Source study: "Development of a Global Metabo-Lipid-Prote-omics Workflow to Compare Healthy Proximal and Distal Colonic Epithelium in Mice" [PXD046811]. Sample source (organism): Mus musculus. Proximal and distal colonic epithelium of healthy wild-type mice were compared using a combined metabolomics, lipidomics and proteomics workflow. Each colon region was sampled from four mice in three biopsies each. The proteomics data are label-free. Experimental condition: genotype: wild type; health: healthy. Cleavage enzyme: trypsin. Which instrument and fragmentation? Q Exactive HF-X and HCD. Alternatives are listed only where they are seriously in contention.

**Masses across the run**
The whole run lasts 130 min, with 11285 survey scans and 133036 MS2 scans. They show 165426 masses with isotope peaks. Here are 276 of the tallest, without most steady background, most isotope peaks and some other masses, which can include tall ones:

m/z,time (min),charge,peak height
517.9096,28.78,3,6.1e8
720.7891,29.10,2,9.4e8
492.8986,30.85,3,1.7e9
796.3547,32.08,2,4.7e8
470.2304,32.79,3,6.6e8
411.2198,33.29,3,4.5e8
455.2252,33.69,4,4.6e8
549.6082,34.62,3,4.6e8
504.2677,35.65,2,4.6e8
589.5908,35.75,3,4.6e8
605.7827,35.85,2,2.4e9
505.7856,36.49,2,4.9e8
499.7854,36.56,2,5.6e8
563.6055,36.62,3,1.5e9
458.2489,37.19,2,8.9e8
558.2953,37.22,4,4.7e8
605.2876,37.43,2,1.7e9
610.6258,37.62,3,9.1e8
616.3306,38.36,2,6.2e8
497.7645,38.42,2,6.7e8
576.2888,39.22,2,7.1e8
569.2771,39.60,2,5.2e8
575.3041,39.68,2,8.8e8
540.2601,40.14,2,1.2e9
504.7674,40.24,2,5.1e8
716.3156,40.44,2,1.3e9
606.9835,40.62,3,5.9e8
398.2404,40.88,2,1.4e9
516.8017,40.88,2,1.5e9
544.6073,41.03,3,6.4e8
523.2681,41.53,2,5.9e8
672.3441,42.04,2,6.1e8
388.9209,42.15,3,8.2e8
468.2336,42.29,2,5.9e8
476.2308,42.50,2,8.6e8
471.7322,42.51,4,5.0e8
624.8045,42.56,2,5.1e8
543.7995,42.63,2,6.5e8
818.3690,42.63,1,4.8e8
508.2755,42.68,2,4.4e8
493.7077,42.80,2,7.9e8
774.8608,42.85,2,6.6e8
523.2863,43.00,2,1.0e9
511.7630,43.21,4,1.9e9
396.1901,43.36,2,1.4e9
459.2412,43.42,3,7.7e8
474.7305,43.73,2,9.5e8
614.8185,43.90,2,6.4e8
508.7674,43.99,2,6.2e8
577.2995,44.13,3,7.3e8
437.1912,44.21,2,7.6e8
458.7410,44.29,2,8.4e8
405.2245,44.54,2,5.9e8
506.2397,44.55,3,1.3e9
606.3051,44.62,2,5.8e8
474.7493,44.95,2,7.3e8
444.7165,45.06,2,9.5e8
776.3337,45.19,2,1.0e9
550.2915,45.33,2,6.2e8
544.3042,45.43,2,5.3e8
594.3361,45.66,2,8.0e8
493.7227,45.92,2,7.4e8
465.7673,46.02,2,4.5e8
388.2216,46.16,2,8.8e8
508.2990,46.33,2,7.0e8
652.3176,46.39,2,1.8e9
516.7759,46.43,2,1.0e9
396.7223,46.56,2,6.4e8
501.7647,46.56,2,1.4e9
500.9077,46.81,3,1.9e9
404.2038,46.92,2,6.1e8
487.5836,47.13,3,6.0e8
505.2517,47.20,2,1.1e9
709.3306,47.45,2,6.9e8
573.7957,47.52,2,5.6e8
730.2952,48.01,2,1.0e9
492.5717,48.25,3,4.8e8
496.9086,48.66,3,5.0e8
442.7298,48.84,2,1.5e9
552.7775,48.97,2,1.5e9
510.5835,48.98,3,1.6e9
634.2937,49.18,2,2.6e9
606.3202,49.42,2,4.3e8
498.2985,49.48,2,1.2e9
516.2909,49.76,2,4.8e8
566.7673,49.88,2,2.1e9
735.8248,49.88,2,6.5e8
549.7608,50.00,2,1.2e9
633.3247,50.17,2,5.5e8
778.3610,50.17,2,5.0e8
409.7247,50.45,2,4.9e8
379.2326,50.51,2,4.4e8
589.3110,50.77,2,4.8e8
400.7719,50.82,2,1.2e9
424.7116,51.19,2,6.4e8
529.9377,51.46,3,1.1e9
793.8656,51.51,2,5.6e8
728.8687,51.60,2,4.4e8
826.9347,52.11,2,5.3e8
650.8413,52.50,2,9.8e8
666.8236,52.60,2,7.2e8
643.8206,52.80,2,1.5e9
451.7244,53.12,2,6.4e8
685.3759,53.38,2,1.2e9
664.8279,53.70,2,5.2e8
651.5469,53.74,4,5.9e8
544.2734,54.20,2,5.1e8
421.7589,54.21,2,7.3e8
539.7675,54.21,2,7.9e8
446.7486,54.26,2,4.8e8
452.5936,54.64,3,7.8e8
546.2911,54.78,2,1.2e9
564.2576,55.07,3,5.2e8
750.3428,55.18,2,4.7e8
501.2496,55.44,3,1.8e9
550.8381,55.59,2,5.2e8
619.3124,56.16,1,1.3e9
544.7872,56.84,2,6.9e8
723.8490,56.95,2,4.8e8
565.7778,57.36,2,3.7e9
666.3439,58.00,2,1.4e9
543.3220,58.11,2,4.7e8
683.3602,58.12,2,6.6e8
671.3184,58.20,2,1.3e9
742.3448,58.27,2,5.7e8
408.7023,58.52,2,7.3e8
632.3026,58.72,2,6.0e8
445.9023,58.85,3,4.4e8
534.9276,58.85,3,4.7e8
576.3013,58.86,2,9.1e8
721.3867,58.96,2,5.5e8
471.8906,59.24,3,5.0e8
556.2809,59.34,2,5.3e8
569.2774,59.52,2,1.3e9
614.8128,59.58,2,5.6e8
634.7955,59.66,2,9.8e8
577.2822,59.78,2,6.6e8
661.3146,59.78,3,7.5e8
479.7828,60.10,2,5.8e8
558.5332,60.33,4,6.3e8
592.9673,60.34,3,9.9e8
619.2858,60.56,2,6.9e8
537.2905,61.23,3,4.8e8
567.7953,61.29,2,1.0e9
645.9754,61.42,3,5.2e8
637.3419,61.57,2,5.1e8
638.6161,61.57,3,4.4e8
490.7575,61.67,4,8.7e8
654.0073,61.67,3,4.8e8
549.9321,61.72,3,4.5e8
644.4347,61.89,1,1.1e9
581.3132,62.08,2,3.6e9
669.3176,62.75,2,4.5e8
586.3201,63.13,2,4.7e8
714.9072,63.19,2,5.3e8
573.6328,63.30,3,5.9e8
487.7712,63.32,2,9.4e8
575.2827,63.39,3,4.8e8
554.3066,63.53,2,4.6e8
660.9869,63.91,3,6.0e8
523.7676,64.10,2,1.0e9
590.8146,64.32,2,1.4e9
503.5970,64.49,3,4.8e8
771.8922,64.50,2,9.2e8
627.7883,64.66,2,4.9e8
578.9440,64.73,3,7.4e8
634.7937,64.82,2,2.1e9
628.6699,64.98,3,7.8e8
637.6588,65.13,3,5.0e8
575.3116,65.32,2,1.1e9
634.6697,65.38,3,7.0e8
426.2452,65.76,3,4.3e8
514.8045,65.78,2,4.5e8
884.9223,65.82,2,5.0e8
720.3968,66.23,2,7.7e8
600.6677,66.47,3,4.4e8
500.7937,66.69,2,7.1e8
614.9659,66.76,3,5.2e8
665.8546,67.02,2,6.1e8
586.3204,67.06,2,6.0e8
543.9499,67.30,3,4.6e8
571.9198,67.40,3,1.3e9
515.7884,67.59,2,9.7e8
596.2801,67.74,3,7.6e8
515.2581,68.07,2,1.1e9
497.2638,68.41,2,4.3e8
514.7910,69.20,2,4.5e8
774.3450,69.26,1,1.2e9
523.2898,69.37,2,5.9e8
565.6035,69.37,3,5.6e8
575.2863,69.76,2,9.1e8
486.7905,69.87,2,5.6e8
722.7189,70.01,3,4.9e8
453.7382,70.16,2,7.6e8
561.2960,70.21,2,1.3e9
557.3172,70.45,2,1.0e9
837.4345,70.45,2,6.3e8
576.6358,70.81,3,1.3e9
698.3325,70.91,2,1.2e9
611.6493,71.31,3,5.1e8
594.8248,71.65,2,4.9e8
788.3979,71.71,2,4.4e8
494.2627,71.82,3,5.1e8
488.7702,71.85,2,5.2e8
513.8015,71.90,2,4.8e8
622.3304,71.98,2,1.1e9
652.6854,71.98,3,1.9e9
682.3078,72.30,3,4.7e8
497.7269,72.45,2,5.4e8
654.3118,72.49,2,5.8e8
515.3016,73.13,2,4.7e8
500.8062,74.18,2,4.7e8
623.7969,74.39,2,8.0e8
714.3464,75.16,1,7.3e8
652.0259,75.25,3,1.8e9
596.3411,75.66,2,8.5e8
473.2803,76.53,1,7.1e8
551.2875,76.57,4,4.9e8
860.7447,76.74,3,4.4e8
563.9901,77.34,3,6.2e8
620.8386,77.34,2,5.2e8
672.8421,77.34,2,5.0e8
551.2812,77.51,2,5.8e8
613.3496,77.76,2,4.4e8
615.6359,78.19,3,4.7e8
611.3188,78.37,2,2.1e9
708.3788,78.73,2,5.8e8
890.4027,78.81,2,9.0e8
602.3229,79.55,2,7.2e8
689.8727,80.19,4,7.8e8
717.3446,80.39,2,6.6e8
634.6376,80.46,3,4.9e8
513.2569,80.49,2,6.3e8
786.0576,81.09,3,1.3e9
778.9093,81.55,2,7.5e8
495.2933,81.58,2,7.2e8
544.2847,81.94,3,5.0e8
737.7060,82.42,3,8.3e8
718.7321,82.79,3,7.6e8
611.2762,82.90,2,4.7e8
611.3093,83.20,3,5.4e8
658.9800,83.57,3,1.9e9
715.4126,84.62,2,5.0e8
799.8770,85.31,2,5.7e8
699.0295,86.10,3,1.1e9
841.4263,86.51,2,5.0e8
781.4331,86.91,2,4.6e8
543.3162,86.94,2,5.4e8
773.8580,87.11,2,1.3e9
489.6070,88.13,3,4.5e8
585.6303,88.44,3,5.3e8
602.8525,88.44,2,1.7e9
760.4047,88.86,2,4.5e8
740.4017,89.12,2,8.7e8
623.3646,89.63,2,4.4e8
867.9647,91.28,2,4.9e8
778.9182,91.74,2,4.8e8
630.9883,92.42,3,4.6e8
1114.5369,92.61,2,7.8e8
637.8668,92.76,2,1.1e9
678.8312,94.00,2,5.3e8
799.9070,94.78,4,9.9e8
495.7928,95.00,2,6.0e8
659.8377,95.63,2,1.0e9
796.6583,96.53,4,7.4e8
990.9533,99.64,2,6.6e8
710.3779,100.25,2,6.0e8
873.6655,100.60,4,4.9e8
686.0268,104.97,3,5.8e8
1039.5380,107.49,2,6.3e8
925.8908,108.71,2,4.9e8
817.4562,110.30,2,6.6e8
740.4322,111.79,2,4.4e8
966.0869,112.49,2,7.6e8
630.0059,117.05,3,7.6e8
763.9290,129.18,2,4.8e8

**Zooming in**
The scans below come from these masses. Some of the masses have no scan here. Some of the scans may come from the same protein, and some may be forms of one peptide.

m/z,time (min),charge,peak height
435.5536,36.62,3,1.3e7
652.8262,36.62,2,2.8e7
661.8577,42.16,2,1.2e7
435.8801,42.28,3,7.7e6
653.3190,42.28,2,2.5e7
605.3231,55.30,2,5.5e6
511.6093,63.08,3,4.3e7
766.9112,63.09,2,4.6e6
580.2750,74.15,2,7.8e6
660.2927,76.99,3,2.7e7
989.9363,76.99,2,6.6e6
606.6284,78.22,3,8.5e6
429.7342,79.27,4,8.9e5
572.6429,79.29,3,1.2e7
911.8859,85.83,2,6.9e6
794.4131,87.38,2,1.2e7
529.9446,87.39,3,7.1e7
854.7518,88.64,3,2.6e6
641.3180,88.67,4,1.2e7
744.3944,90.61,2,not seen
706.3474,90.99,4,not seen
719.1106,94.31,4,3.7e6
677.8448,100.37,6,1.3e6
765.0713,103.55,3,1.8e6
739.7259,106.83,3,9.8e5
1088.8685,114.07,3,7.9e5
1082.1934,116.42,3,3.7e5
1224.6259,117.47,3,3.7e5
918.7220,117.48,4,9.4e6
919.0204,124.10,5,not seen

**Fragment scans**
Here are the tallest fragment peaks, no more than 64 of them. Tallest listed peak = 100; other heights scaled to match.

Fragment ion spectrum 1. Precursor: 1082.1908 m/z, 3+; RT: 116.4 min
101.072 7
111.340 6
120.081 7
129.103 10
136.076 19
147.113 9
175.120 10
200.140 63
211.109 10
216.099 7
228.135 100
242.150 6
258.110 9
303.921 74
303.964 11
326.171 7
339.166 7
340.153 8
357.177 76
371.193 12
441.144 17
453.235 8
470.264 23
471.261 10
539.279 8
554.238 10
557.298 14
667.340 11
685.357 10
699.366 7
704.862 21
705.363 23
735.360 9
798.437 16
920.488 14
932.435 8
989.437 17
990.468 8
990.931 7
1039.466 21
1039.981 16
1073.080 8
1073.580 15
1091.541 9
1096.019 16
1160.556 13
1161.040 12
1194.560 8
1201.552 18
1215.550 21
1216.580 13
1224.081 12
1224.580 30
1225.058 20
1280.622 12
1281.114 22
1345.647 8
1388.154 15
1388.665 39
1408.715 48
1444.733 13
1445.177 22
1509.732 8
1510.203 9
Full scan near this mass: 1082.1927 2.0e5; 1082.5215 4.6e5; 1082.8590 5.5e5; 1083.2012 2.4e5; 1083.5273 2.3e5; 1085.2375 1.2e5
Assignment: NLELSQIQEIVDC[Carbamidomethyl]MYPVEYGKDSC[Carbamidomethyl]IIK (strong, 90%)
Source protein: cGMP-dependent protein kinase 1 (Prkg1, P0C605)
Peak identities:
b2: 228.135
b3: 357.177
a2: 200.140
y12: 1408.715
y23 2+ M+1: 1388.665
y20 2+ M+1: 1224.580
b4: 470.264
y12 2+ M+1: 705.363
y21 2+ M+1: 1281.114
y20-NH3 2+: 1215.550
y12 2+: 704.862
imm(Y): 136.076
y16 2+: 989.437
b7: 798.437
y23 2+: 1388.154
y8: 920.488
b5: 557.298
y20 2+: 1224.081
y21 2+: 1280.622
int IQE: 371.193
b6-H2O: 667.340
y1-H2O: 129.103
b2-NH3: 211.109
b6: 685.357
int QE: 258.110
y1: 147.113
y6: 735.360
b5-H2O: 539.279
b4-NH3: 453.235
b3-NH3: 340.153
imm(Q): 101.072
b3-H2O: 339.166
int SQ: 216.099
int PVE: 326.171
int QI: 242.150

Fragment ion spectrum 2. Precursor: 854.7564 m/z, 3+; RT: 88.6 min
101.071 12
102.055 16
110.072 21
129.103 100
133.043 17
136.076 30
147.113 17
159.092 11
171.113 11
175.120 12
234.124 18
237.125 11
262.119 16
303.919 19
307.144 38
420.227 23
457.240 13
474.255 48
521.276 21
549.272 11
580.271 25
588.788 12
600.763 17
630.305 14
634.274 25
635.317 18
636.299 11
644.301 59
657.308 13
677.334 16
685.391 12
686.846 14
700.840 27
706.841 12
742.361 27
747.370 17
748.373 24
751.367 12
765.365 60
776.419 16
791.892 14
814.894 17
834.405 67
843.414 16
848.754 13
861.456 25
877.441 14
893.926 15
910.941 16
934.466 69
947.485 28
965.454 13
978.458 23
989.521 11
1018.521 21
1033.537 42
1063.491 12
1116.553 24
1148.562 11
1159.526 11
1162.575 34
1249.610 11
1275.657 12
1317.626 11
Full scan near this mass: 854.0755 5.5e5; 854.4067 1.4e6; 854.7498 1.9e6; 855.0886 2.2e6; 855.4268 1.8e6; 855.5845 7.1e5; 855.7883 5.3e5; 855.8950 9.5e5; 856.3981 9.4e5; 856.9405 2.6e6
Assignment: KAYWQVHMDQLEVGNELTLC[Carbamidomethyl]K (very strong, 99%)
Source protein: Cathepsin D (Ctsd, P18242)
Peak identities:
y1-H2O: 129.103
y8: 934.466
b14-H2O 2+: 834.405
b12 2+: 765.365
b10 2+: 644.301
y9: 1033.537
y2: 307.144
y10: 1162.575
imm(Y): 136.076
b11 2+: 700.840
b9 2+: 580.271
y3: 420.227
imm(H): 110.072
y4: 521.276
imm(C(cam)): 133.043
b13 2+: 814.894
y1: 147.113
b5: 677.334
b6: 776.419
imm(E): 102.055
b14 2+: 843.414
y15 2+: 893.926
y7: 877.441
b7 2+: 457.240
prec-H2O 3+: 848.754
imm(Q): 101.071
b18-NH3 2+: 1063.491
y13-NH3 2+: 751.367
y11: 1275.657
b9: 1159.526
imm(W): 159.092
b4: 549.272
Apparently also in the isolation window: AGKYEQAIQC[Carbamidomethyl]YTEAISLC[Carbamidomethyl]PTEK/3 at m/z 854.07, with y4 474.255, y6 747.370, y8 947.485, y9 1018.521

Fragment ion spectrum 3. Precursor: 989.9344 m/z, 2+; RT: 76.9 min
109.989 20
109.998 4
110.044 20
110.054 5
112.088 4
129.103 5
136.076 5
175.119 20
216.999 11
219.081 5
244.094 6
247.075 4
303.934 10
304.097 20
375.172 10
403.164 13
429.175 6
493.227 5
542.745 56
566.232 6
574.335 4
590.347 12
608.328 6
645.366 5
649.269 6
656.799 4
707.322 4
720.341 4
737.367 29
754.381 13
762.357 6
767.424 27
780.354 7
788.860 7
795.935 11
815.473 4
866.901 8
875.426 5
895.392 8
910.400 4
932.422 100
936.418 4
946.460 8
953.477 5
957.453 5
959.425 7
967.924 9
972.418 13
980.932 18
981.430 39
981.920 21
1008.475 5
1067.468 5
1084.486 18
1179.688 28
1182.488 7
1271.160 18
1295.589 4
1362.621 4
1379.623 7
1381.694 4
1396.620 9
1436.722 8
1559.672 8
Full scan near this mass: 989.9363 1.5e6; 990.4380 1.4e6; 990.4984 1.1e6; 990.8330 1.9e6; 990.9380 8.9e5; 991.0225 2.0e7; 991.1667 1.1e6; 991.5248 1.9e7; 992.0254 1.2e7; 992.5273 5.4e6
Assignment: DMGVYTLDMTDENYRR (very strong, 99%)
Source protein: Cell adhesion molecule CEACAM1 (Ceacam1, P31809)
Peak identities:
y15 2+: 932.422
y8 2+: 542.745
prec-NH3 2+: 981.430
y5: 737.367
b3: 304.097
y1: 175.119
prec-H2O 2+: 980.932
y8: 1084.486
b4: 403.164
a4: 375.172
y11-NH3: 1396.620
y14 2+: 866.901
b8: 895.392
y12-NH3: 1559.672
y12 2+: 788.860
y9-NH3: 1182.488
b7: 780.354
y4: 608.328
b5: 566.232
b7-H2O: 762.357
b6-H2O: 649.269
int EN: 244.094
int YTLD: 493.227
y8-NH3: 1067.468
a2: 219.081
imm(Y): 136.076
y7-NH3: 936.418
y10-NH3: 1295.589
y5-NH3: 720.341
y11 2+: 707.322
imm(R-NH3): 112.088
b2: 247.075
y10 2+: 656.799

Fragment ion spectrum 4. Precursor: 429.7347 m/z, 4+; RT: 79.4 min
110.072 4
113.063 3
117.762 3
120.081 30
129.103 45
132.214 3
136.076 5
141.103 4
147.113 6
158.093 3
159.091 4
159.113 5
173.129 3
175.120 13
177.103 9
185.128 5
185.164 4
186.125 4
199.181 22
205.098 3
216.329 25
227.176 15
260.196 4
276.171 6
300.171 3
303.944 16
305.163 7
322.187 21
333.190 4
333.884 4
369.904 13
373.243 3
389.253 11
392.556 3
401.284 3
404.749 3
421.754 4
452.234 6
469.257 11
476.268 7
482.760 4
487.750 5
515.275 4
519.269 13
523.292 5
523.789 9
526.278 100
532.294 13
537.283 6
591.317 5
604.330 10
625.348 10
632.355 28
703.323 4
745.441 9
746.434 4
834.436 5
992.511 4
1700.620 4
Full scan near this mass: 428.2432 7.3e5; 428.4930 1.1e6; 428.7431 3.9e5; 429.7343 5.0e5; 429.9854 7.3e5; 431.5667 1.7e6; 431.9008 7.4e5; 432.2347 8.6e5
Assignment: KFISDKDASVVGFFR (very strong, 99%)
Source protein: Protein disulfide-isomerase A3 (Pdia3, P27773)
Peak identities:
y4: 526.278
imm(F): 120.081
y2: 322.187
y1: 175.120
y3: 469.257
b3: 389.253
y5: 625.348
int GF-CO: 177.103
y2-NH3: 305.163
y3-NH3: 452.234
b10-H2O 2+: 537.283
b2: 276.171
b9-H2O 2+: 487.750
b5: 591.317
b7: 834.436
b3-H2O 2+: 186.125
b9: 992.511
y1-NH3: 158.093
int GF: 205.098

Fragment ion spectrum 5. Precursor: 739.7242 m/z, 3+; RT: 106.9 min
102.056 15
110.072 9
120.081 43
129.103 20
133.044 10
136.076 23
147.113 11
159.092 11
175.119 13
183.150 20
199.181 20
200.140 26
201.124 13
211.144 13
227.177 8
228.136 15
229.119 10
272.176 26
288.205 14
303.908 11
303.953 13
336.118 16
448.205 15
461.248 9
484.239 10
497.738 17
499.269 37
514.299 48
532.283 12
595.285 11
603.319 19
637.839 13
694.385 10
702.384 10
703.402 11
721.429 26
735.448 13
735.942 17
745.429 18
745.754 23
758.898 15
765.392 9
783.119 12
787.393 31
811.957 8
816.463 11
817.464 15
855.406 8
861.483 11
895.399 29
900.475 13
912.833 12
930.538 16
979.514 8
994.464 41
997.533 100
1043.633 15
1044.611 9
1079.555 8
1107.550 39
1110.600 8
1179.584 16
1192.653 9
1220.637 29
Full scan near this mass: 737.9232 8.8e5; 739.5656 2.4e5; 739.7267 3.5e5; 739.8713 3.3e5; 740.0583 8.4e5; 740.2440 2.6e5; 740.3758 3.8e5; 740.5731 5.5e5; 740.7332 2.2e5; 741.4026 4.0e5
Assignment: MRDSYIEVLLPLGTDPELR (very strong, 99%)
Source protein: Acyl-coenzyme A thioesterase 9, mitochondrial (Acot9, Q9R0X4)
Peak identities:
y9: 997.533
y4: 514.299
b8: 994.464
b9: 1107.550
y9 2+: 499.269
y7: 787.393
b10: 1220.637
b7: 895.399
imm(Y): 136.076
int LL-CO: 199.181
int LP-CO: 183.150
b8 2+: 497.738
imm(E): 102.056
b7 2+: 448.205
y2: 288.205
y8: 900.475
int LP: 211.144
y1: 175.119
int EV-CO: 201.124
int EV: 229.119
int PLGTD: 484.239
y9-H2O: 979.514
a9: 1079.555
int LL: 227.177

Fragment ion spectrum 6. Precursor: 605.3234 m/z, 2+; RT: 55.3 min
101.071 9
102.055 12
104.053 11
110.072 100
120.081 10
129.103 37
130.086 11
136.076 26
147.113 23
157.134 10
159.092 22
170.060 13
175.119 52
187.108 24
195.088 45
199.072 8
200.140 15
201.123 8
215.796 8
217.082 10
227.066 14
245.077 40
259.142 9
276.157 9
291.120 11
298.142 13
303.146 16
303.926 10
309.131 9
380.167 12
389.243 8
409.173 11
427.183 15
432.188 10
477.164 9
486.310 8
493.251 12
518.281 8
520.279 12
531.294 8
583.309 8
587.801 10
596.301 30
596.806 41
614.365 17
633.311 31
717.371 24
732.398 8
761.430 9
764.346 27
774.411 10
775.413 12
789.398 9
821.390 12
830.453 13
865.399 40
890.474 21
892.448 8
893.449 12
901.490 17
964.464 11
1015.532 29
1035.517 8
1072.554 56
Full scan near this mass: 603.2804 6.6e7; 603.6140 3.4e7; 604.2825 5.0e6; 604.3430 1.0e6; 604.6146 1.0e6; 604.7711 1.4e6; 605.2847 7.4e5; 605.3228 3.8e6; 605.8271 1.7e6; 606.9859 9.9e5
Assignment: YREFPQLTR (very strong, 99%)
Source protein: NADH dehydrogenase [ubiquinone] 1 beta subcomplex subunit 2, mitochondrial (Ndufb2, Q9CPU2)
Peak identities:
y1: 175.119
prec-NH3 2+: 596.806
imm(Y): 136.076
y7: 890.474
y5: 614.365
b2-NH3: 303.146
imm(E): 102.055
b6: 821.390
imm(F): 120.081
b3-NH3: 432.188
imm(Q): 101.071
y2-NH3: 259.142
y6: 761.430
b8: 1035.517
Apparently also in the isolation window: EDVTMDEIEK/2 at m/z 604.77, with y1 147.113, b2 245.077, y2 276.157, y3 389.243, y4 518.281, y5 633.311, y6 764.346, y7 865.399, y8 964.464

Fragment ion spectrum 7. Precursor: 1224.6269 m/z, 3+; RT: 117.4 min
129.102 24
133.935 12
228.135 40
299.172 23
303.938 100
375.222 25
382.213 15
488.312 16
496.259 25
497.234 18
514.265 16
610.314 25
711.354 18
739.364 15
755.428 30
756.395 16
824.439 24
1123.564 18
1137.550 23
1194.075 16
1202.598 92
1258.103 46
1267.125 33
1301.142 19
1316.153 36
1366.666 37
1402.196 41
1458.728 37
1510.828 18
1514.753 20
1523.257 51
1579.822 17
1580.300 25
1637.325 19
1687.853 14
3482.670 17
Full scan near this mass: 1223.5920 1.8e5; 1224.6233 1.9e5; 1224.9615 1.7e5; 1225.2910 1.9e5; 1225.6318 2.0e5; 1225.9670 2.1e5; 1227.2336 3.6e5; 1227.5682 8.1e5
Assignment: LNATNIELATVQPGQNFHMFTKEELEEVIKDI (strong, 90%)
Source protein: Proteasome subunit alpha type-5 (Psma5, Q9Z2U1)
Peak identities:
y20 2+: 1202.598
y26 2+: 1523.257
y21-NH3 2+: 1258.103
y24 2+: 1402.196
b2: 228.135
y25 2+: 1458.728
y23 2+: 1366.666
y22 2+: 1316.153
b6-NH3: 610.314
y3: 375.222
b5-H2O: 496.259
b3: 299.172
y26-NH3 2+: 1514.753
b5-NH3: 497.234
y27 2+: 1579.822
b5: 514.265
y4: 488.312
y20-NH3 2+: 1194.075
b7: 756.395
b7-NH3: 739.364
b4-H2O: 382.213

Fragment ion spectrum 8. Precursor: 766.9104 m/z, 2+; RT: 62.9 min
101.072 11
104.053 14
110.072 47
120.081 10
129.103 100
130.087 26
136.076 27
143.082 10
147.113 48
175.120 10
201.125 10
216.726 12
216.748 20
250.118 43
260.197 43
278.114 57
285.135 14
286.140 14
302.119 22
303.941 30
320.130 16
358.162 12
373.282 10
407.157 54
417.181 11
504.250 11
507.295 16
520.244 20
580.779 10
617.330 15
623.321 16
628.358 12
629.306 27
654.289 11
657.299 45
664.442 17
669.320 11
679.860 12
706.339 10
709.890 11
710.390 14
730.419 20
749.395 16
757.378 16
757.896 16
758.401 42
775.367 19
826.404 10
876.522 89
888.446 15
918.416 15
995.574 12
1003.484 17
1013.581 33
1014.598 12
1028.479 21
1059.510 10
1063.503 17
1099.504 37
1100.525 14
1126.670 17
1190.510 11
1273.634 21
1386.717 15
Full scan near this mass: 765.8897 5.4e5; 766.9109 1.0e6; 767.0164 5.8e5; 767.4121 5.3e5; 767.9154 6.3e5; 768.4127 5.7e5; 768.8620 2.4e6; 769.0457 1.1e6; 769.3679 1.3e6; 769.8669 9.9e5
Assignment: NYELHPDKYILK (very strong, 99%)
Source protein: Cathepsin D (Ctsd, P18242)
Peak identities:
y1-H2O: 129.103
y7: 876.522
b2: 278.114
b3: 407.157
y1: 147.113
imm(H): 110.072
b5: 657.299
y2: 260.197
a2: 250.118
prec-NH3 2+: 758.401
y8: 1013.581
a5: 629.306
imm(Y): 136.076
y1-NH3: 130.087
b10: 1273.634
b4: 520.244
int PDKYIL: 730.419
y5: 664.442
y9: 1126.670
y8 2+: 507.295
prec-H2O 2+: 757.896
b11: 1386.717
int PDKYI: 617.330
y11 2+ M+1: 710.390
y10 2+: 628.358
y8-H2O: 995.574
y11 2+: 709.890
int PDKY: 504.250
y3: 373.282
b9 2+: 580.779

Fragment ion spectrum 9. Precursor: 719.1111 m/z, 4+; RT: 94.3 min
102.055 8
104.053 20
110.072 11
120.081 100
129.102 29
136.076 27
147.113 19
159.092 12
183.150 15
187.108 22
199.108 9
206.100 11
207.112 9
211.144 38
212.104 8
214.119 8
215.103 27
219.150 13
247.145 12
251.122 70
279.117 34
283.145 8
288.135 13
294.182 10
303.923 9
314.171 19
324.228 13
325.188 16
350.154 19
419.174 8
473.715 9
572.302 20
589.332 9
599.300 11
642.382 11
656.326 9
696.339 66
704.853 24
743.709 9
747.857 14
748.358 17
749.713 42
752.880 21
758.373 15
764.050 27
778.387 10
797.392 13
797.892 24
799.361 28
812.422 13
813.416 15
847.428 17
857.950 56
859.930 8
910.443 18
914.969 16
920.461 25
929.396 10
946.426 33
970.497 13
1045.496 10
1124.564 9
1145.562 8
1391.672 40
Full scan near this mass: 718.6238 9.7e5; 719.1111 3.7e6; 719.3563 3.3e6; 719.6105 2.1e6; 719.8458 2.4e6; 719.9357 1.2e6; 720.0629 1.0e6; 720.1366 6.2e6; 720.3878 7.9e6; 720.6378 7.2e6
Assignment: DSENKGPAFVNPLIPENKEEEELFK (strong, 90%)
Source protein: Acyl-coenzyme A thioesterase 9, mitochondrial (Acot9, Q9R0X4)
Peak identities:
imm(F): 120.081
y11 2+: 696.339
y14 2+: 857.950
y11: 1391.672
b5-NH3 2+: 279.117
b9: 946.426
y1-H2O: 129.102
b8: 799.361
y12 2+: 752.880
y14 3+: 572.302
y1: 147.113
int NPL: 325.188
y15 2+: 914.969
int PLI: 324.228
b10: 1045.496
y2: 294.182
b9-NH3: 929.396
b9 2+: 473.715
imm(E): 102.055

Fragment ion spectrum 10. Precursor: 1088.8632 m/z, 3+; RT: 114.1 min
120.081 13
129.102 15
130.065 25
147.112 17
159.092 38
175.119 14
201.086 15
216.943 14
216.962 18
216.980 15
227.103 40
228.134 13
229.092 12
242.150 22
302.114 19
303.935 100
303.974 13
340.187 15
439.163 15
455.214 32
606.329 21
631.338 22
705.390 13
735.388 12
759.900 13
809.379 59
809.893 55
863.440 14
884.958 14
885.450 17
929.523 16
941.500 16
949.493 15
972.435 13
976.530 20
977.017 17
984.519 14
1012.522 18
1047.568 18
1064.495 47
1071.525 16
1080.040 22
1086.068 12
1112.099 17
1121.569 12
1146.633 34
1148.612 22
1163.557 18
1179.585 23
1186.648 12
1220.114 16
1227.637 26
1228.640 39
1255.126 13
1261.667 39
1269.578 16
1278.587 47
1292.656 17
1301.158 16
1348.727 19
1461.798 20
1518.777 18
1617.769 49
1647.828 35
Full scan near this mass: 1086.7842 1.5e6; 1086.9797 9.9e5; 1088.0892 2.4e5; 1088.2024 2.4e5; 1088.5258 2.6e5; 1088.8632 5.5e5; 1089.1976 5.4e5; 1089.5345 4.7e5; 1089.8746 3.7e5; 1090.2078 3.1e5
Assignment: IQLWGHQIAVDWAEPEIDVDEDVMQTVK (strong, 90%)
Source protein: RNA-binding protein 47 (Rbm47, Q91WT8)
Peak identities:
y14 2+: 809.379
y14: 1617.769
y9: 1064.495
y11: 1278.587
b11: 1261.667
imm(W): 159.092
b14: 1647.828
b10: 1146.633
int PEID: 455.214
b11 2+: 631.338
b2: 242.150
y5: 606.329
b8: 976.530
b13: 1518.777
y10: 1163.557
b9: 1047.568
y1: 147.112
y1-H2O: 129.102
int PEI: 340.187
b7: 863.440
b13 2+: 759.900
y6: 705.390
b6: 735.388

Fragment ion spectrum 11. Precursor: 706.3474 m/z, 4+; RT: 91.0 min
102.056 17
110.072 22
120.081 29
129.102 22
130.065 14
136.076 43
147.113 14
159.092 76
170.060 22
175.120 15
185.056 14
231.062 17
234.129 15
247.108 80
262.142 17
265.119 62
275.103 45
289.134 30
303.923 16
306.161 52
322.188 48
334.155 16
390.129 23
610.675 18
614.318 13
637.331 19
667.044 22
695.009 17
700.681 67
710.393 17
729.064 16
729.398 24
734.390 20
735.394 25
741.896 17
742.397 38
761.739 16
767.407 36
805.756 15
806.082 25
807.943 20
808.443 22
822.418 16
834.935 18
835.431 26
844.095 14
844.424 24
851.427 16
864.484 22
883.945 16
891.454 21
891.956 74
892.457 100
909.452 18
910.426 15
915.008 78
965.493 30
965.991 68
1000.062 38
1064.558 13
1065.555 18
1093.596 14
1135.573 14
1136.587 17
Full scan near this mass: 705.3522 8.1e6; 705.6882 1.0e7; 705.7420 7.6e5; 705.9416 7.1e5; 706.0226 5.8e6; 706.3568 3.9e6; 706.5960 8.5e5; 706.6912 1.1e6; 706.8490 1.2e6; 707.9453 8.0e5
Assignment: EYDDN[Deamidated]GEGITIFRPLHLANKFEDK (moderate, 80%)
Source protein: Protein disulfide-isomerase A3 (Pdia3, P27773), if the peptide is right
Peak identities:
y15 2+: 915.008
a2: 265.119
int HLA: 322.188
b2-H2O: 275.103
imm(Y): 136.076
y17 2+: 1000.062
y20 3+: 767.407
imm(F): 120.081
y19 3+ M+1: 729.398
y22 3+ M+1: 844.424
b3-H2O: 390.129
y13 2+ M+1: 808.443
y17 3+: 667.044
imm(H): 110.072
y1-H2O: 129.102
y14 2+: 864.484
y13 2+: 807.943
y2: 262.142
a1: 102.056
y19 3+: 729.064
y7: 851.427
y21 3+: 805.756
y1: 147.113
y22 3+: 844.095

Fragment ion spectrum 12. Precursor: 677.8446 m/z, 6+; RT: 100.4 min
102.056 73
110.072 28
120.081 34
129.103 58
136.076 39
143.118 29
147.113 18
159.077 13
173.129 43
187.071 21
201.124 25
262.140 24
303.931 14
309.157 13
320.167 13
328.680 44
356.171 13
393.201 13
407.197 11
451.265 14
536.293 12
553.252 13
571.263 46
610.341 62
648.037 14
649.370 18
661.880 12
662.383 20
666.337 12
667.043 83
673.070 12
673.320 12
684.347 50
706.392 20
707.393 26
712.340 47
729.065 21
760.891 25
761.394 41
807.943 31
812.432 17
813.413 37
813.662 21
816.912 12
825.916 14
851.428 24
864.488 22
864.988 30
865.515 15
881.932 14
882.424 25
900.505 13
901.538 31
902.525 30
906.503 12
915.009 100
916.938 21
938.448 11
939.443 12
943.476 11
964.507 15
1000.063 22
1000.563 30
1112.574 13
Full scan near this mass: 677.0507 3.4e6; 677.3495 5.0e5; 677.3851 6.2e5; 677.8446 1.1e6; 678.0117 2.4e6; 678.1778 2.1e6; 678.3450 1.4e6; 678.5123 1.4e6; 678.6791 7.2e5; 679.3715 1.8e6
Assignment: FAHTNIESLVKEYDDN[Deamidated]GEGITIFRPLHLANKFEDK (weak, 40%)
Source protein: Protein disulfide-isomerase A3 (Pdia3, P27773), if the peptide is right
Peak identities:
y15 2+: 915.009
y17 3+: 667.043
imm(E): 102.056
y15 3+: 610.341
y1-H2O: 129.103
b6: 684.347
b5: 571.263
int SL-CO: 173.129
imm(Y): 136.076
imm(F): 120.081
y13 2+: 807.943
y14 2+ M+1: 864.988
y17 2+ M+1: 1000.563
imm(H): 110.072
int SL: 201.124
y2: 262.140
y7: 851.428
y14 2+: 864.488
y17 2+: 1000.063
y19 3+: 729.065
int GE: 187.071
y1: 147.113
y8: 964.507
y16 3+: 648.037
b10: 1112.574
int GE-CO: 159.077
b3: 356.171
b5-H2O: 553.252
y15-NH3 2+: 906.503
b7 2+: 407.197

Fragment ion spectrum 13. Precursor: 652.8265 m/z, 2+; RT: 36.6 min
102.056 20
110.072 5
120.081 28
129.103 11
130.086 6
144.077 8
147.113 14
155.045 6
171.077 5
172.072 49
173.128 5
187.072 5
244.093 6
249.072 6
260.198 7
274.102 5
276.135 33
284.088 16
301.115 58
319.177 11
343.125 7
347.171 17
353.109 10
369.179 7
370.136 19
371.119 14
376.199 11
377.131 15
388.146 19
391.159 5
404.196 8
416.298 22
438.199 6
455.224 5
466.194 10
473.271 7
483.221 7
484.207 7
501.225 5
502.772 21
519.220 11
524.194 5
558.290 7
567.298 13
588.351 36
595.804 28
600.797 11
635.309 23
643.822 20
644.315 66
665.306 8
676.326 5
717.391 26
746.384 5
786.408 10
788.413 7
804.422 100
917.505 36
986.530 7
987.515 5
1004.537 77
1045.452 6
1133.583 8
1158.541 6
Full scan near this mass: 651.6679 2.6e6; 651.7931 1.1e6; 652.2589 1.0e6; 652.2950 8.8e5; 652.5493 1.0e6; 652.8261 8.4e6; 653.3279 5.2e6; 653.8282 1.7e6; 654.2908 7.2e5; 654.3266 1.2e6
Assignment: NGESLSEGDRLK (very strong, 99%)
Source protein: Cell adhesion molecule CEACAM1 (Ceacam1, P31809) (or a close relative)
Peak identities:
y7: 804.422
y9: 1004.537
prec-NH3 2+: 644.315
b3: 301.115
b2: 172.072
y5: 588.351
y8: 917.505
y11 2+: 595.804
y6: 717.391
y3: 416.298
y9 2+: 502.772
imm(E): 102.056
prec-H2O 2+: 643.822
b4-H2O: 370.136
b4: 388.146
b3-NH3: 284.088
y1: 147.113
b4-NH3: 371.119
y10 2+: 567.298
y1-H2O: 129.103
y7-H2O: 786.408
y10: 1133.583
a2: 144.077
b5-H2O: 483.221
y10-H2O 2+: 558.290
y9-H2O: 986.530
b5-NH3: 484.207
y2: 260.198
b11: 1158.541
b10: 1045.452
y1-NH3: 130.086
b2-NH3: 155.045
int GE: 187.072
int GES: 274.102
y9-NH3: 987.515

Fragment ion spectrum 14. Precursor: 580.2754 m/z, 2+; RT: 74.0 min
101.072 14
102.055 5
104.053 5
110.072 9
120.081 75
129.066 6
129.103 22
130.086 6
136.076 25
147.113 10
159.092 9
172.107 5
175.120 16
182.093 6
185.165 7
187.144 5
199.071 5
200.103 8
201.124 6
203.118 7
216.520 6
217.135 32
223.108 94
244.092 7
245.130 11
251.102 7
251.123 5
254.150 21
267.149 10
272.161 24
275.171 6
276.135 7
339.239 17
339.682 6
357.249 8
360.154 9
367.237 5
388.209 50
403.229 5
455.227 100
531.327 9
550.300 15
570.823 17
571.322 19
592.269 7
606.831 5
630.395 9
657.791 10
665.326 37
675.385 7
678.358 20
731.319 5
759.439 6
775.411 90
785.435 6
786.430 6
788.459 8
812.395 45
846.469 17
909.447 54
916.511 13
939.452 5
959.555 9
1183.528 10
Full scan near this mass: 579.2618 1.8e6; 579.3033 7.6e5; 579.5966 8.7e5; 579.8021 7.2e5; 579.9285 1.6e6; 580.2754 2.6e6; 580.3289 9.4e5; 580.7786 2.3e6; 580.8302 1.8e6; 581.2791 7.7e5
Assignment: SYPFDFQGAK (very strong, 99%)
Source protein: Ectonucleoside triphosphate diphosphohydrolase 1 (Entpd1, P55772)
Peak identities:
y8 2+: 455.227
a2: 223.108
imm(F): 120.081
y8: 909.447
y7: 812.395
y6: 665.326
int PF-CO: 217.135
imm(Y): 136.076
y1-H2O: 129.103
y5: 550.300
imm(Q): 101.072
int PF: 245.130
y1: 147.113
int PFD: 360.154
int FQ: 276.135
b2: 251.102
y3: 275.171
y2-NH3: 201.124
int GA: 129.066
y1-NH3: 130.086
y4: 403.229
Apparently also in the isolation window: QALSEVTAALR/2 at m/z 579.83, with y1 175.120, b2 200.103, y5 531.327, y6 630.395, y7 759.439, y8 846.469, y9 959.555

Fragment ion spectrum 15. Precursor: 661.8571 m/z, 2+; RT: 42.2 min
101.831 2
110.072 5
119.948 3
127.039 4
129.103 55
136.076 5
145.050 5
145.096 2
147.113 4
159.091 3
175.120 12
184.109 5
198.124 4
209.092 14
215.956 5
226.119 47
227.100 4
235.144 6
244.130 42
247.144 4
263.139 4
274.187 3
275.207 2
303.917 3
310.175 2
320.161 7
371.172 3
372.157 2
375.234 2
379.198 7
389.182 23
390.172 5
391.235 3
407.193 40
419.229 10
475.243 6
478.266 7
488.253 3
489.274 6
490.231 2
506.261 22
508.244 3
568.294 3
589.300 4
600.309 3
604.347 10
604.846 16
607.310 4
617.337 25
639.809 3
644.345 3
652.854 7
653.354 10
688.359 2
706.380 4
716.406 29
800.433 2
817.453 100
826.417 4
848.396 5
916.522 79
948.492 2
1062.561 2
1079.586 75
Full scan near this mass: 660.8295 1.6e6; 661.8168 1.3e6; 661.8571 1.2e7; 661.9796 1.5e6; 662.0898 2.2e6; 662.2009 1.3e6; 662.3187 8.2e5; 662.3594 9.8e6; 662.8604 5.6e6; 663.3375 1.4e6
Assignment: DKYVTVQNTVR (very strong, 99%)
Source protein: Acyl-coenzyme A thioesterase 9, mitochondrial (Acot9, Q9R0X4) (or a close relative)
Peak identities:
y7: 817.453
y8: 916.522
y9: 1079.586
b2-H2O: 226.119
b2: 244.130
b3: 407.193
y6: 716.406
y5: 617.337
b3-H2O: 389.182
b4: 506.261
y1: 175.120
prec-H2O 2+ M+1: 653.354
y10 2+: 604.347
a3: 379.198
a4: 478.266
prec-H2O 2+: 652.854
y4: 489.274
int YV-CO: 235.144
imm(Y): 136.076
b6: 706.380
b5: 607.310
b2-NH3: 227.100
b5-H2O: 589.300
int YV: 263.139
y5-NH3: 600.309
int KYV: 391.235
b4-H2O: 488.253
y2: 274.187
y7-NH3: 800.433
y9-NH3: 1062.561
y3: 375.234

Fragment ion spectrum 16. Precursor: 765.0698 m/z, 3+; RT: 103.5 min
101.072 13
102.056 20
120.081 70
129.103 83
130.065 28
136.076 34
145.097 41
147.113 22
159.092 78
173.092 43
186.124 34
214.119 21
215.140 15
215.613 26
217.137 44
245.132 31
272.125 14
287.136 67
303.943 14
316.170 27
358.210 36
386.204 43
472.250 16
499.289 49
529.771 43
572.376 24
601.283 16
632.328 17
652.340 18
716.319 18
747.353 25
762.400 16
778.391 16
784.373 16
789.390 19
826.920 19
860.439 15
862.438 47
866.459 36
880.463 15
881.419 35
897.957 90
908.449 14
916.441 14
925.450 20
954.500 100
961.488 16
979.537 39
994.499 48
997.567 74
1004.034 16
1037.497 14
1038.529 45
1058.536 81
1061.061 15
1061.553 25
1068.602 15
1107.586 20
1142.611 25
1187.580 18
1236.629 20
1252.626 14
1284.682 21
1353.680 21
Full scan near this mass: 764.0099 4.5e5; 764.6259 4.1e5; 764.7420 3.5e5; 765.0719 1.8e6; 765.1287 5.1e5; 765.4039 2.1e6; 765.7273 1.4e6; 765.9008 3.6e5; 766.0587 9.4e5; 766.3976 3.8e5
Assignment: TANVIAAEAVTC[Carbamidomethyl]LVIDRDSFK (very strong, 99%)
Source protein: cGMP-dependent protein kinase 1 (Prkg1, P0C605)
Peak identities:
y17 2+: 954.500
y16 2+: 897.957
y1-H2O: 129.103
imm(F): 120.081
b3: 287.136
b5: 499.289
y15 2+: 862.438
b4: 386.204
b2: 173.092
a2: 145.097
a4: 358.210
y1: 147.113
y11: 1353.680
imm(E): 102.056
y14 2+: 826.920
y5: 652.340
y13 2+: 762.400
y18 2+: 1004.034
y19 2+: 1061.061
int AAE: 272.125

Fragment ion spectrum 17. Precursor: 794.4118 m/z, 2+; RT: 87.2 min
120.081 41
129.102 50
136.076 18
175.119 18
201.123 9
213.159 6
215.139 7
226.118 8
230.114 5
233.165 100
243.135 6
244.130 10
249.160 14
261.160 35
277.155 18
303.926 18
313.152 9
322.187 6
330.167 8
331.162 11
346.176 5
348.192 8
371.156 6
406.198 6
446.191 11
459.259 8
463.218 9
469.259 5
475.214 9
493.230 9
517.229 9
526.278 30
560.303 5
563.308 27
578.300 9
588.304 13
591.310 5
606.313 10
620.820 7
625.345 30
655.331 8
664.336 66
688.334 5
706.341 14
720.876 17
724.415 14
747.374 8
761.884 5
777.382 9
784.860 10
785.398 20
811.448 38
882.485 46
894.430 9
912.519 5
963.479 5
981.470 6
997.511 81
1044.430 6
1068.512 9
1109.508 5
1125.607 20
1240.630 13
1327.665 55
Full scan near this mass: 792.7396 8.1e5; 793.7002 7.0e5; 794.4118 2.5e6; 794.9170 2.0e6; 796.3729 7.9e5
Compared with scan 4, this peptide measures about 128.10 Da lighter. Shared peaks include scan 4's y1, y2, y3, y4 and y5. Shifted by that mass: that scan's b3 to 261.160 (b2 here), b5 to 463.218 (b4 here), b7 to 706.341 (b6 here).
Assignment: FISDKDASVVGFFR (very strong, 99%)
Source protein: Protein disulfide-isomerase A3 (Pdia3, P27773)
Peak identities:
a2: 233.165
y9: 997.511
y12 2+: 664.336
y12: 1327.665
y8: 882.485
imm(F): 120.081
y7: 811.448
b2: 261.160
y5: 625.345
y4: 526.278
y10 2+: 563.308
y10: 1125.607
y1: 175.119
y13 2+: 720.876
b6: 706.341
y6: 724.415
y11: 1240.630
int SDKD: 446.191
int SDK: 331.162
int DK: 244.130
b7: 777.382
b4: 463.218
int SDK-H2O: 313.152
int IS: 201.123
b3: 348.192
y12-H2O 2+: 655.331
y11 2+: 620.820
y2: 322.187
b9: 963.479
b6-H2O: 688.334
y3: 469.259
b5: 591.310

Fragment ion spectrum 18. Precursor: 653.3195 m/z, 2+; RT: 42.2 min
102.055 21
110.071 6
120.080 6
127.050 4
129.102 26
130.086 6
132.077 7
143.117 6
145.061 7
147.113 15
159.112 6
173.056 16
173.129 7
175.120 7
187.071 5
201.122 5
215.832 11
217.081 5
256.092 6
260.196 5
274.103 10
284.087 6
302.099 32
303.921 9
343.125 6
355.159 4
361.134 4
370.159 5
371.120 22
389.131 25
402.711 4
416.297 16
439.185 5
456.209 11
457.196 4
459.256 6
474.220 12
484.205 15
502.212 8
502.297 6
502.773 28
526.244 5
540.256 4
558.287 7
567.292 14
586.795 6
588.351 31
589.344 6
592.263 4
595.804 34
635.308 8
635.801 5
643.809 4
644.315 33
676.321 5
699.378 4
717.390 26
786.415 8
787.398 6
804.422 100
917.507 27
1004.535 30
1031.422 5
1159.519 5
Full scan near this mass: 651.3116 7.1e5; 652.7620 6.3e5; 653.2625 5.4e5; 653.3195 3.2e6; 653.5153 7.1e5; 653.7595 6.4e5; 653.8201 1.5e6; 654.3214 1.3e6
Against scan 13, this peptide measures about 0.99 Da heavier. The peaks in common include that scan's y5, y6, y7, y8, y9, y9 2+, y10 2+ and y11 2+. Shifted by that mass: scan 13's b2 to 173.056, b3 to 302.099, b4 to 389.131, b11 to 1159.519.
Assignment: N[Deamidated]GESLSEGDRLK (very strong, 99%)
Source protein: Cell adhesion molecule CEACAM1 (Ceacam1, P31809) (or a close relative)
Peak identities:
y7: 804.422
y11 2+: 595.804
prec-H2O 2+: 644.315
b3: 302.099
y5: 588.351
y9: 1004.535
y9 2+: 502.773
y8: 917.507
y6: 717.390
y1-H2O: 129.102
b4: 389.131
b4-H2O: 371.120
imm(E): 102.055
b2: 173.056
y3: 416.297
b5-H2O: 484.205
y1: 147.113
y10 2+: 567.292
a5: 474.220
a3: 274.103
y7-H2O: 786.415
b5: 502.212
y10-H2O 2+: 558.287
a2: 145.061
int SL-CO: 173.129
y7-NH3: 787.398
y8 2+: 459.256
y1-NH3: 130.086
y11-H2O 2+: 586.795
b3-H2O: 284.087
int SL: 201.122
b11: 1159.519
int ES: 217.081
int GE: 187.071
y2: 260.196
a4: 361.134
y6-H2O: 699.378
y7 2+: 402.711

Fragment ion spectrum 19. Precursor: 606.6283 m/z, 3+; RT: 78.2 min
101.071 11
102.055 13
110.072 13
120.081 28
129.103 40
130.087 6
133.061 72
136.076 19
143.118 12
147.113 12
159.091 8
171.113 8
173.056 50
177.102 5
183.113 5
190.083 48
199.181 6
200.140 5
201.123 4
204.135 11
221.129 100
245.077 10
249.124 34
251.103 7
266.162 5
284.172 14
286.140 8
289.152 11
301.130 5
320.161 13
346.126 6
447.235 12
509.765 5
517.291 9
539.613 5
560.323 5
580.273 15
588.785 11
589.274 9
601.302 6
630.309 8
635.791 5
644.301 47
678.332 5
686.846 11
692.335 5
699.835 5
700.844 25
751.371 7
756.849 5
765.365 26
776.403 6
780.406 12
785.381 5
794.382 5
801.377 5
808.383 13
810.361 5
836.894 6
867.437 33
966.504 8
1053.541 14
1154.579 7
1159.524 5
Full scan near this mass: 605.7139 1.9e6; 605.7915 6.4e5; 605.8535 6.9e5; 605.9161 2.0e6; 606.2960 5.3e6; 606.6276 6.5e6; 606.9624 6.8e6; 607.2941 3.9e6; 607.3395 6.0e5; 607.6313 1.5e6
Relative to scan 2, the neutral mass is about 744.38 Da lighter. Shared peaks include that scan's b6, b9 2+, b10 2+, b11 2+ and b12 2+. Moved by the same mass: that scan's y7 to 133.061 (y1 here), y8 to 190.083 (y2 here), y9 to 289.152 (y3 here).
Assignment: KAYWQVHMDQLEVGN (very strong, 99%)
Source protein: Cathepsin D (Ctsd, P18242)
Peak identities:
y1: 133.061
y2-NH3: 173.056
y2: 190.083
b10 2+: 644.301
b12 2+: 765.365
b11 2+: 700.844
imm(Y): 136.076
b9 2+: 580.273
imm(H): 110.072
imm(E): 102.055
y3: 289.152
imm(Q): 101.071
imm(W): 159.091
int EVG: 286.140
b6: 776.403
b11-NH3 2+: 692.335
b2: 200.140
b12-NH3 2+: 756.849
b2-NH3: 183.113
b10-NH3 2+: 635.791
Apparently also in the isolation window: TFAVDETSVSGYIYHK/3 at m/z 606.30, with y1 147.113, b2 249.124, y2 284.172, b3 320.161, y3 447.235, y4 560.323, y6 780.406, y7 867.437, y8 966.504, y9 1053.541, y10 1154.579

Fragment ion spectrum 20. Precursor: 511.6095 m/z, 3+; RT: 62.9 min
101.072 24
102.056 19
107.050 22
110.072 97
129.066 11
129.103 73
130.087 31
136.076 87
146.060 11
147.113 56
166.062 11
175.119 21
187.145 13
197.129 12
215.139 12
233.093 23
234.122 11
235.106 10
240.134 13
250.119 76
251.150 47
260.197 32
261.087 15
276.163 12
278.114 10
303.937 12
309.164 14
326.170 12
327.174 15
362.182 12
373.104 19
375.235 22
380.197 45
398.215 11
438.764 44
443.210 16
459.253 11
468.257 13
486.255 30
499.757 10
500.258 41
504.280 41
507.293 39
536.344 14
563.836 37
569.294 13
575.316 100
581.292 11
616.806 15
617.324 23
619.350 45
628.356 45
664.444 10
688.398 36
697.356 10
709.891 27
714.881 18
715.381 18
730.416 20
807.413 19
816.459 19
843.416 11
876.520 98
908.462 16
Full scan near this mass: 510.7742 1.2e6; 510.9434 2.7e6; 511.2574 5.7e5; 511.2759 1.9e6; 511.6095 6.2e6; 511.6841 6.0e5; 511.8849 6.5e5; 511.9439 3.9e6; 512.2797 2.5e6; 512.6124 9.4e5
The same neutral mass as scan 8, at another charge and at about the same time. Shared peaks include scan 8's b2, y1, y2, y5, y7, y8 2+, y10 2+ and y11 2+.
Assignment: NYELHPDKYILK (very strong, 99%)
Source protein: Cathepsin D (Ctsd, P18242)
Peak identities:
y7: 876.520
imm(H): 110.072
imm(Y): 136.076
a2: 250.119
y1-H2O: 129.103
y1: 147.113
int LH: 251.150
y10-H2O 2+: 619.350
int ELH: 380.197
y10 2+: 628.356
y7 2+: 438.764
y8 2+: 507.293
y9 2+: 563.836
y2: 260.197
y1-NH3: 130.087
y11 2+: 709.891
int PDKYIL: 730.416
imm(E): 102.056
b2-NH3: 261.087
y4: 536.344
y3 2+: 187.145
int ELH-H2O: 362.182
b2: 278.114
y5: 664.444

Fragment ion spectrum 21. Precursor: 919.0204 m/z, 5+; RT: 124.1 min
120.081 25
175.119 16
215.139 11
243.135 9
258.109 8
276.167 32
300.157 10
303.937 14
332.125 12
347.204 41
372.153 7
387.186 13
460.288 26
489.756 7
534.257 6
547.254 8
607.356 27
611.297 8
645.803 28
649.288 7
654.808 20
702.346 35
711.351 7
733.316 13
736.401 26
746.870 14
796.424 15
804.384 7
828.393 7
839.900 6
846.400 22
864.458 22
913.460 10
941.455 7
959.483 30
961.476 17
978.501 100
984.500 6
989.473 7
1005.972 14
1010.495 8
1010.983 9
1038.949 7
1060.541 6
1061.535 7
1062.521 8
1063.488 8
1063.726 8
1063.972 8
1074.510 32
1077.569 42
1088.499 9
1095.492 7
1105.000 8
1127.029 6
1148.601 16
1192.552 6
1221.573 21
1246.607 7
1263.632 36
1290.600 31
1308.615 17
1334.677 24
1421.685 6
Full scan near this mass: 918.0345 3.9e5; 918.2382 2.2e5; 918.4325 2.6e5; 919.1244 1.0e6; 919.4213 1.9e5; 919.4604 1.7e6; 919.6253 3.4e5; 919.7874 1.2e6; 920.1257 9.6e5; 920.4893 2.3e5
Assignment: EIVPYNMAHNAEHEAC[Carbamidomethyl]DLLMEIEQVDMLEKDIDENAYAK (weak, 60%)
Source protein: 26S proteasome non-ATPase regulatory subunit 2 (Psmd2, Q8VDM4), if the peptide is right
Peak identities:
y17 2+: 1005.972
a2: 215.139
b2: 243.135
y18 2+: 1062.521
b18-H2O 2+: 1038.949
b19-H2O 2+: 1095.492
y16 2+: 941.455
y19 2+: 1127.029
y20 2+: 1192.552
Apparently also in the isolation window: APSYGAGELLDFSLADAVNQEFLATR/3 at m/z 919.13, with y1 175.119, y2 276.167, y3 347.204, y4 460.288, b6 547.254, y5 607.356, b8 733.316, y6 736.401, b9 846.400, y7 864.458, b10 959.483, y8 978.501, b11 1074.510, y9 1077.569, y11 1263.632, b13 1308.615, y12 1334.677

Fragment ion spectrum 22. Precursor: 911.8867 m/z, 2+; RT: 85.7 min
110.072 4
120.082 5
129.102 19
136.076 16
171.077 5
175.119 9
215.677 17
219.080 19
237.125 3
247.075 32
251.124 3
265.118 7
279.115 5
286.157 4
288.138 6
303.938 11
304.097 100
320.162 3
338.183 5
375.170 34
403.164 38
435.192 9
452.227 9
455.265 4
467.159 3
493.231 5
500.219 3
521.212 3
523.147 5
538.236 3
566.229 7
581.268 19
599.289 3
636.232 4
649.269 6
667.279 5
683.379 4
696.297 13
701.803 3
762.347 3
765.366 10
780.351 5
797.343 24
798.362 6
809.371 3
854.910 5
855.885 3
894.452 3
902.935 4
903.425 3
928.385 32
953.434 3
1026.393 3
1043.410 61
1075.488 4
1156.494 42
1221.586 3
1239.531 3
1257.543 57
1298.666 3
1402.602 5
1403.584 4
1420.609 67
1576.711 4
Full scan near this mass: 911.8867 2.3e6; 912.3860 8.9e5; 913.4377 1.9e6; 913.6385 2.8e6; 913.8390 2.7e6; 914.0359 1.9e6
Compared with scan 3, the neutral mass is about 156.10 Da lighter. Shared peaks include that scan's b2, b3, b4, b5 and y1. Moved by the same mass: that scan's y4 to 452.227 (y3 here), y5 to 581.268 (y4 here), y8 to 928.385 (y7 here).
Assignment: DMGVYTLDMTDENYR (very strong, 99%)
Source protein: Cell adhesion molecule CEACAM1 (Ceacam1, P31809)
Peak identities:
b3: 304.097
y11: 1420.609
y8: 1043.410
y10: 1257.543
y9: 1156.494
b4: 403.164
a4: 375.170
b2: 247.075
y7: 928.385
y6: 797.343
a2: 219.080
y4: 581.268
imm(Y): 136.076
y5: 696.297
y3: 452.227
y1: 175.119
int YT: 265.118
b5: 566.229
b6-H2O: 649.269
int MGV: 288.138
int YTLD: 493.231
y11-H2O: 1402.602
y2: 338.183
b6: 667.279
y13: 1576.711
y11-NH3: 1403.584
int GVY: 320.162
b7-H2O: 762.347
y8-NH3: 1026.393
y11-H2O 2+: 701.803
int YT-CO: 237.125
y10-H2O: 1239.531
a5: 538.236

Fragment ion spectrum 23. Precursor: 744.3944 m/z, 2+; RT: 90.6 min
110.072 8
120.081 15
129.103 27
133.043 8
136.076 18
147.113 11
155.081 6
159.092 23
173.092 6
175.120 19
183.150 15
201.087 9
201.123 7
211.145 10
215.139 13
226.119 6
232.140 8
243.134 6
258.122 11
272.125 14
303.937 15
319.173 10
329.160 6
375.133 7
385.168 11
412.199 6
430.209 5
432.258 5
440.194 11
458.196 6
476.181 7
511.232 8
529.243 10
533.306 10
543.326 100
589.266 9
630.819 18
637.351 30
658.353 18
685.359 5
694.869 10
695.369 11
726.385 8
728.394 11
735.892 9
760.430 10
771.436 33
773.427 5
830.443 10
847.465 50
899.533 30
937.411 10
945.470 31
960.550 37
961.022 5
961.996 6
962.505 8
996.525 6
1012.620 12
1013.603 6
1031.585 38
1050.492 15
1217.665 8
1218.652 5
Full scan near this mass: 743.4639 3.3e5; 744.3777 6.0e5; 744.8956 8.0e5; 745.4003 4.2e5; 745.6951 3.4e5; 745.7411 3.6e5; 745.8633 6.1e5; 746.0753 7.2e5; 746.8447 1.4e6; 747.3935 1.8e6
Assignment: VDC[Carbamidomethyl]TLKLDPITGR (very strong, 99%)
Source protein: Heterogeneous nuclear ribonucleoprotein D0 (Hnrnpd, Q60668)
Peak identities:
y5: 543.326
y7: 771.436
b8: 945.470
y8: 899.533
y11 2+: 637.351
y1: 175.120
y6: 658.353
y9: 1012.620
y12 2+ M+1: 695.369
b7: 830.443
y12 2+: 694.869
prec-NH3 2+: 735.892
b5: 589.266
imm(C(cam)): 133.043
y2: 232.140
b3: 375.133
b4: 476.181

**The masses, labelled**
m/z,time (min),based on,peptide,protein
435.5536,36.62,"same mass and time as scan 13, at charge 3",NGESLSEGDRLK,Ceacam1 (or a close relative)
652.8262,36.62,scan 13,NGESLSEGDRLK,Ceacam1 (or a close relative)
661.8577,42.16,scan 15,DKYVTVQNTVR,Acot9 (or a close relative)
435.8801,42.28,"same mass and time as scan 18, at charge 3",N[Deamidated]GESLSEGDRLK,Ceacam1 (or a close relative)
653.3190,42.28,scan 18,N[Deamidated]GESLSEGDRLK,Ceacam1 (or a close relative)
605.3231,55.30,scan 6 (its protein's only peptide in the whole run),YREFPQLTR,Ndufb2 (rests on one peptide)
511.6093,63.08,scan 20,NYELHPDKYILK,Ctsd
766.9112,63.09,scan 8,NYELHPDKYILK,Ctsd
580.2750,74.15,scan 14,SYPFDFQGAK,Entpd1
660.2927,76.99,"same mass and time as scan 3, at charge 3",DMGVYTLDMTDENYRR,Ceacam1
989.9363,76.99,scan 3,DMGVYTLDMTDENYRR,Ceacam1
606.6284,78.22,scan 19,KAYWQVHMDQLEVGN,Ctsd
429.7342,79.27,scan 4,KFISDKDASVVGFFR,Pdia3
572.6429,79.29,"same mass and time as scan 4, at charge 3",KFISDKDASVVGFFR,Pdia3
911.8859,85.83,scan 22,DMGVYTLDMTDENYR,Ceacam1
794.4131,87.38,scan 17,FISDKDASVVGFFR,Pdia3
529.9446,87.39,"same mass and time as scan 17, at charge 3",FISDKDASVVGFFR,Pdia3
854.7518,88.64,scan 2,KAYWQVHMDQLEVGNELTLC[Carbamidomethyl]K,Ctsd
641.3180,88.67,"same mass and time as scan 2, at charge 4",KAYWQVHMDQLEVGNELTLC[Carbamidomethyl]K,Ctsd
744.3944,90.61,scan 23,VDC[Carbamidomethyl]TLKLDPITGR,Hnrnpd
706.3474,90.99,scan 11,EYDDN[Deamidated]GEGITIFRPLHLANKFEDK (uncertain),"Pdia3, if the peptide is right"
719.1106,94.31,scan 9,DSENKGPAFVNPLIPENKEEEELFK,Acot9
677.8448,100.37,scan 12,FAHTNIESLVKEYDDN[Deamidated]GEGITIFRPLHLANKFEDK (only a guess),"Pdia3, if the peptide is right"
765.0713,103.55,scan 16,TANVIAAEAVTC[Carbamidomethyl]LVIDRDSFK,Prkg1
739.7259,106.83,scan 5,MRDSYIEVLLPLGTDPELR,Acot9
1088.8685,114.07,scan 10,IQLWGHQIAVDWAEPEIDVDEDVMQTVK,Rbm47
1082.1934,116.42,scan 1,NLELSQIQEIVDC[Carbamidomethyl]MYPVEYGKDSC[Carbamidomethyl]IIK,Prkg1
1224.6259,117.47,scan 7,LNATNIELATVQPGQNFHMFTKEELEEVIKDI,Psma5
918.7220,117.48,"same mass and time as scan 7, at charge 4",LNATNIELATVQPGQNFHMFTKEELEEVIKDI,Psma5
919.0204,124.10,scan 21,EIVPYNMAHNAEHEAC[Carbamidomethyl]DLLMEIEQVDMLEKDIDENAYAK (uncertain),"Psmd2, if the peptide is right"

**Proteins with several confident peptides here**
- Scans 1 and 16: 2 peptides of cGMP-dependent protein kinase 1 (Prkg1, P0C605). These scans cover residues 106-132 and 302-322 of its 671 residues.
- Scans 2, 8, 19 and 20: 3 peptides of Cathepsin D (Ctsd, P18242). These scans cover residues 265-285 and 344-355 of its 410 residues.
- Scans 3, 13, 18 and 22: 3 peptides of Cell adhesion molecule CEACAM1 (Ceacam1, P31809). These scans cover residues 116-131 and 183-194 of its 521 residues. 1 of the peptides could also come from a close relative.
- Scans 4 and 17: 2 peptides of Protein disulfide-isomerase A3 (Pdia3, P27773). These scans cover residues 147-161 of its 505 residues. Scans 11 and 12 may belong here too.
- Scans 5, 9 and 15: 3 peptides of Acyl-coenzyme A thioesterase 9, mitochondrial (Acot9, Q9R0X4). These scans cover residues 82-111 and 207-231 of its 439 residues. 1 of the peptides could also come from a close relative.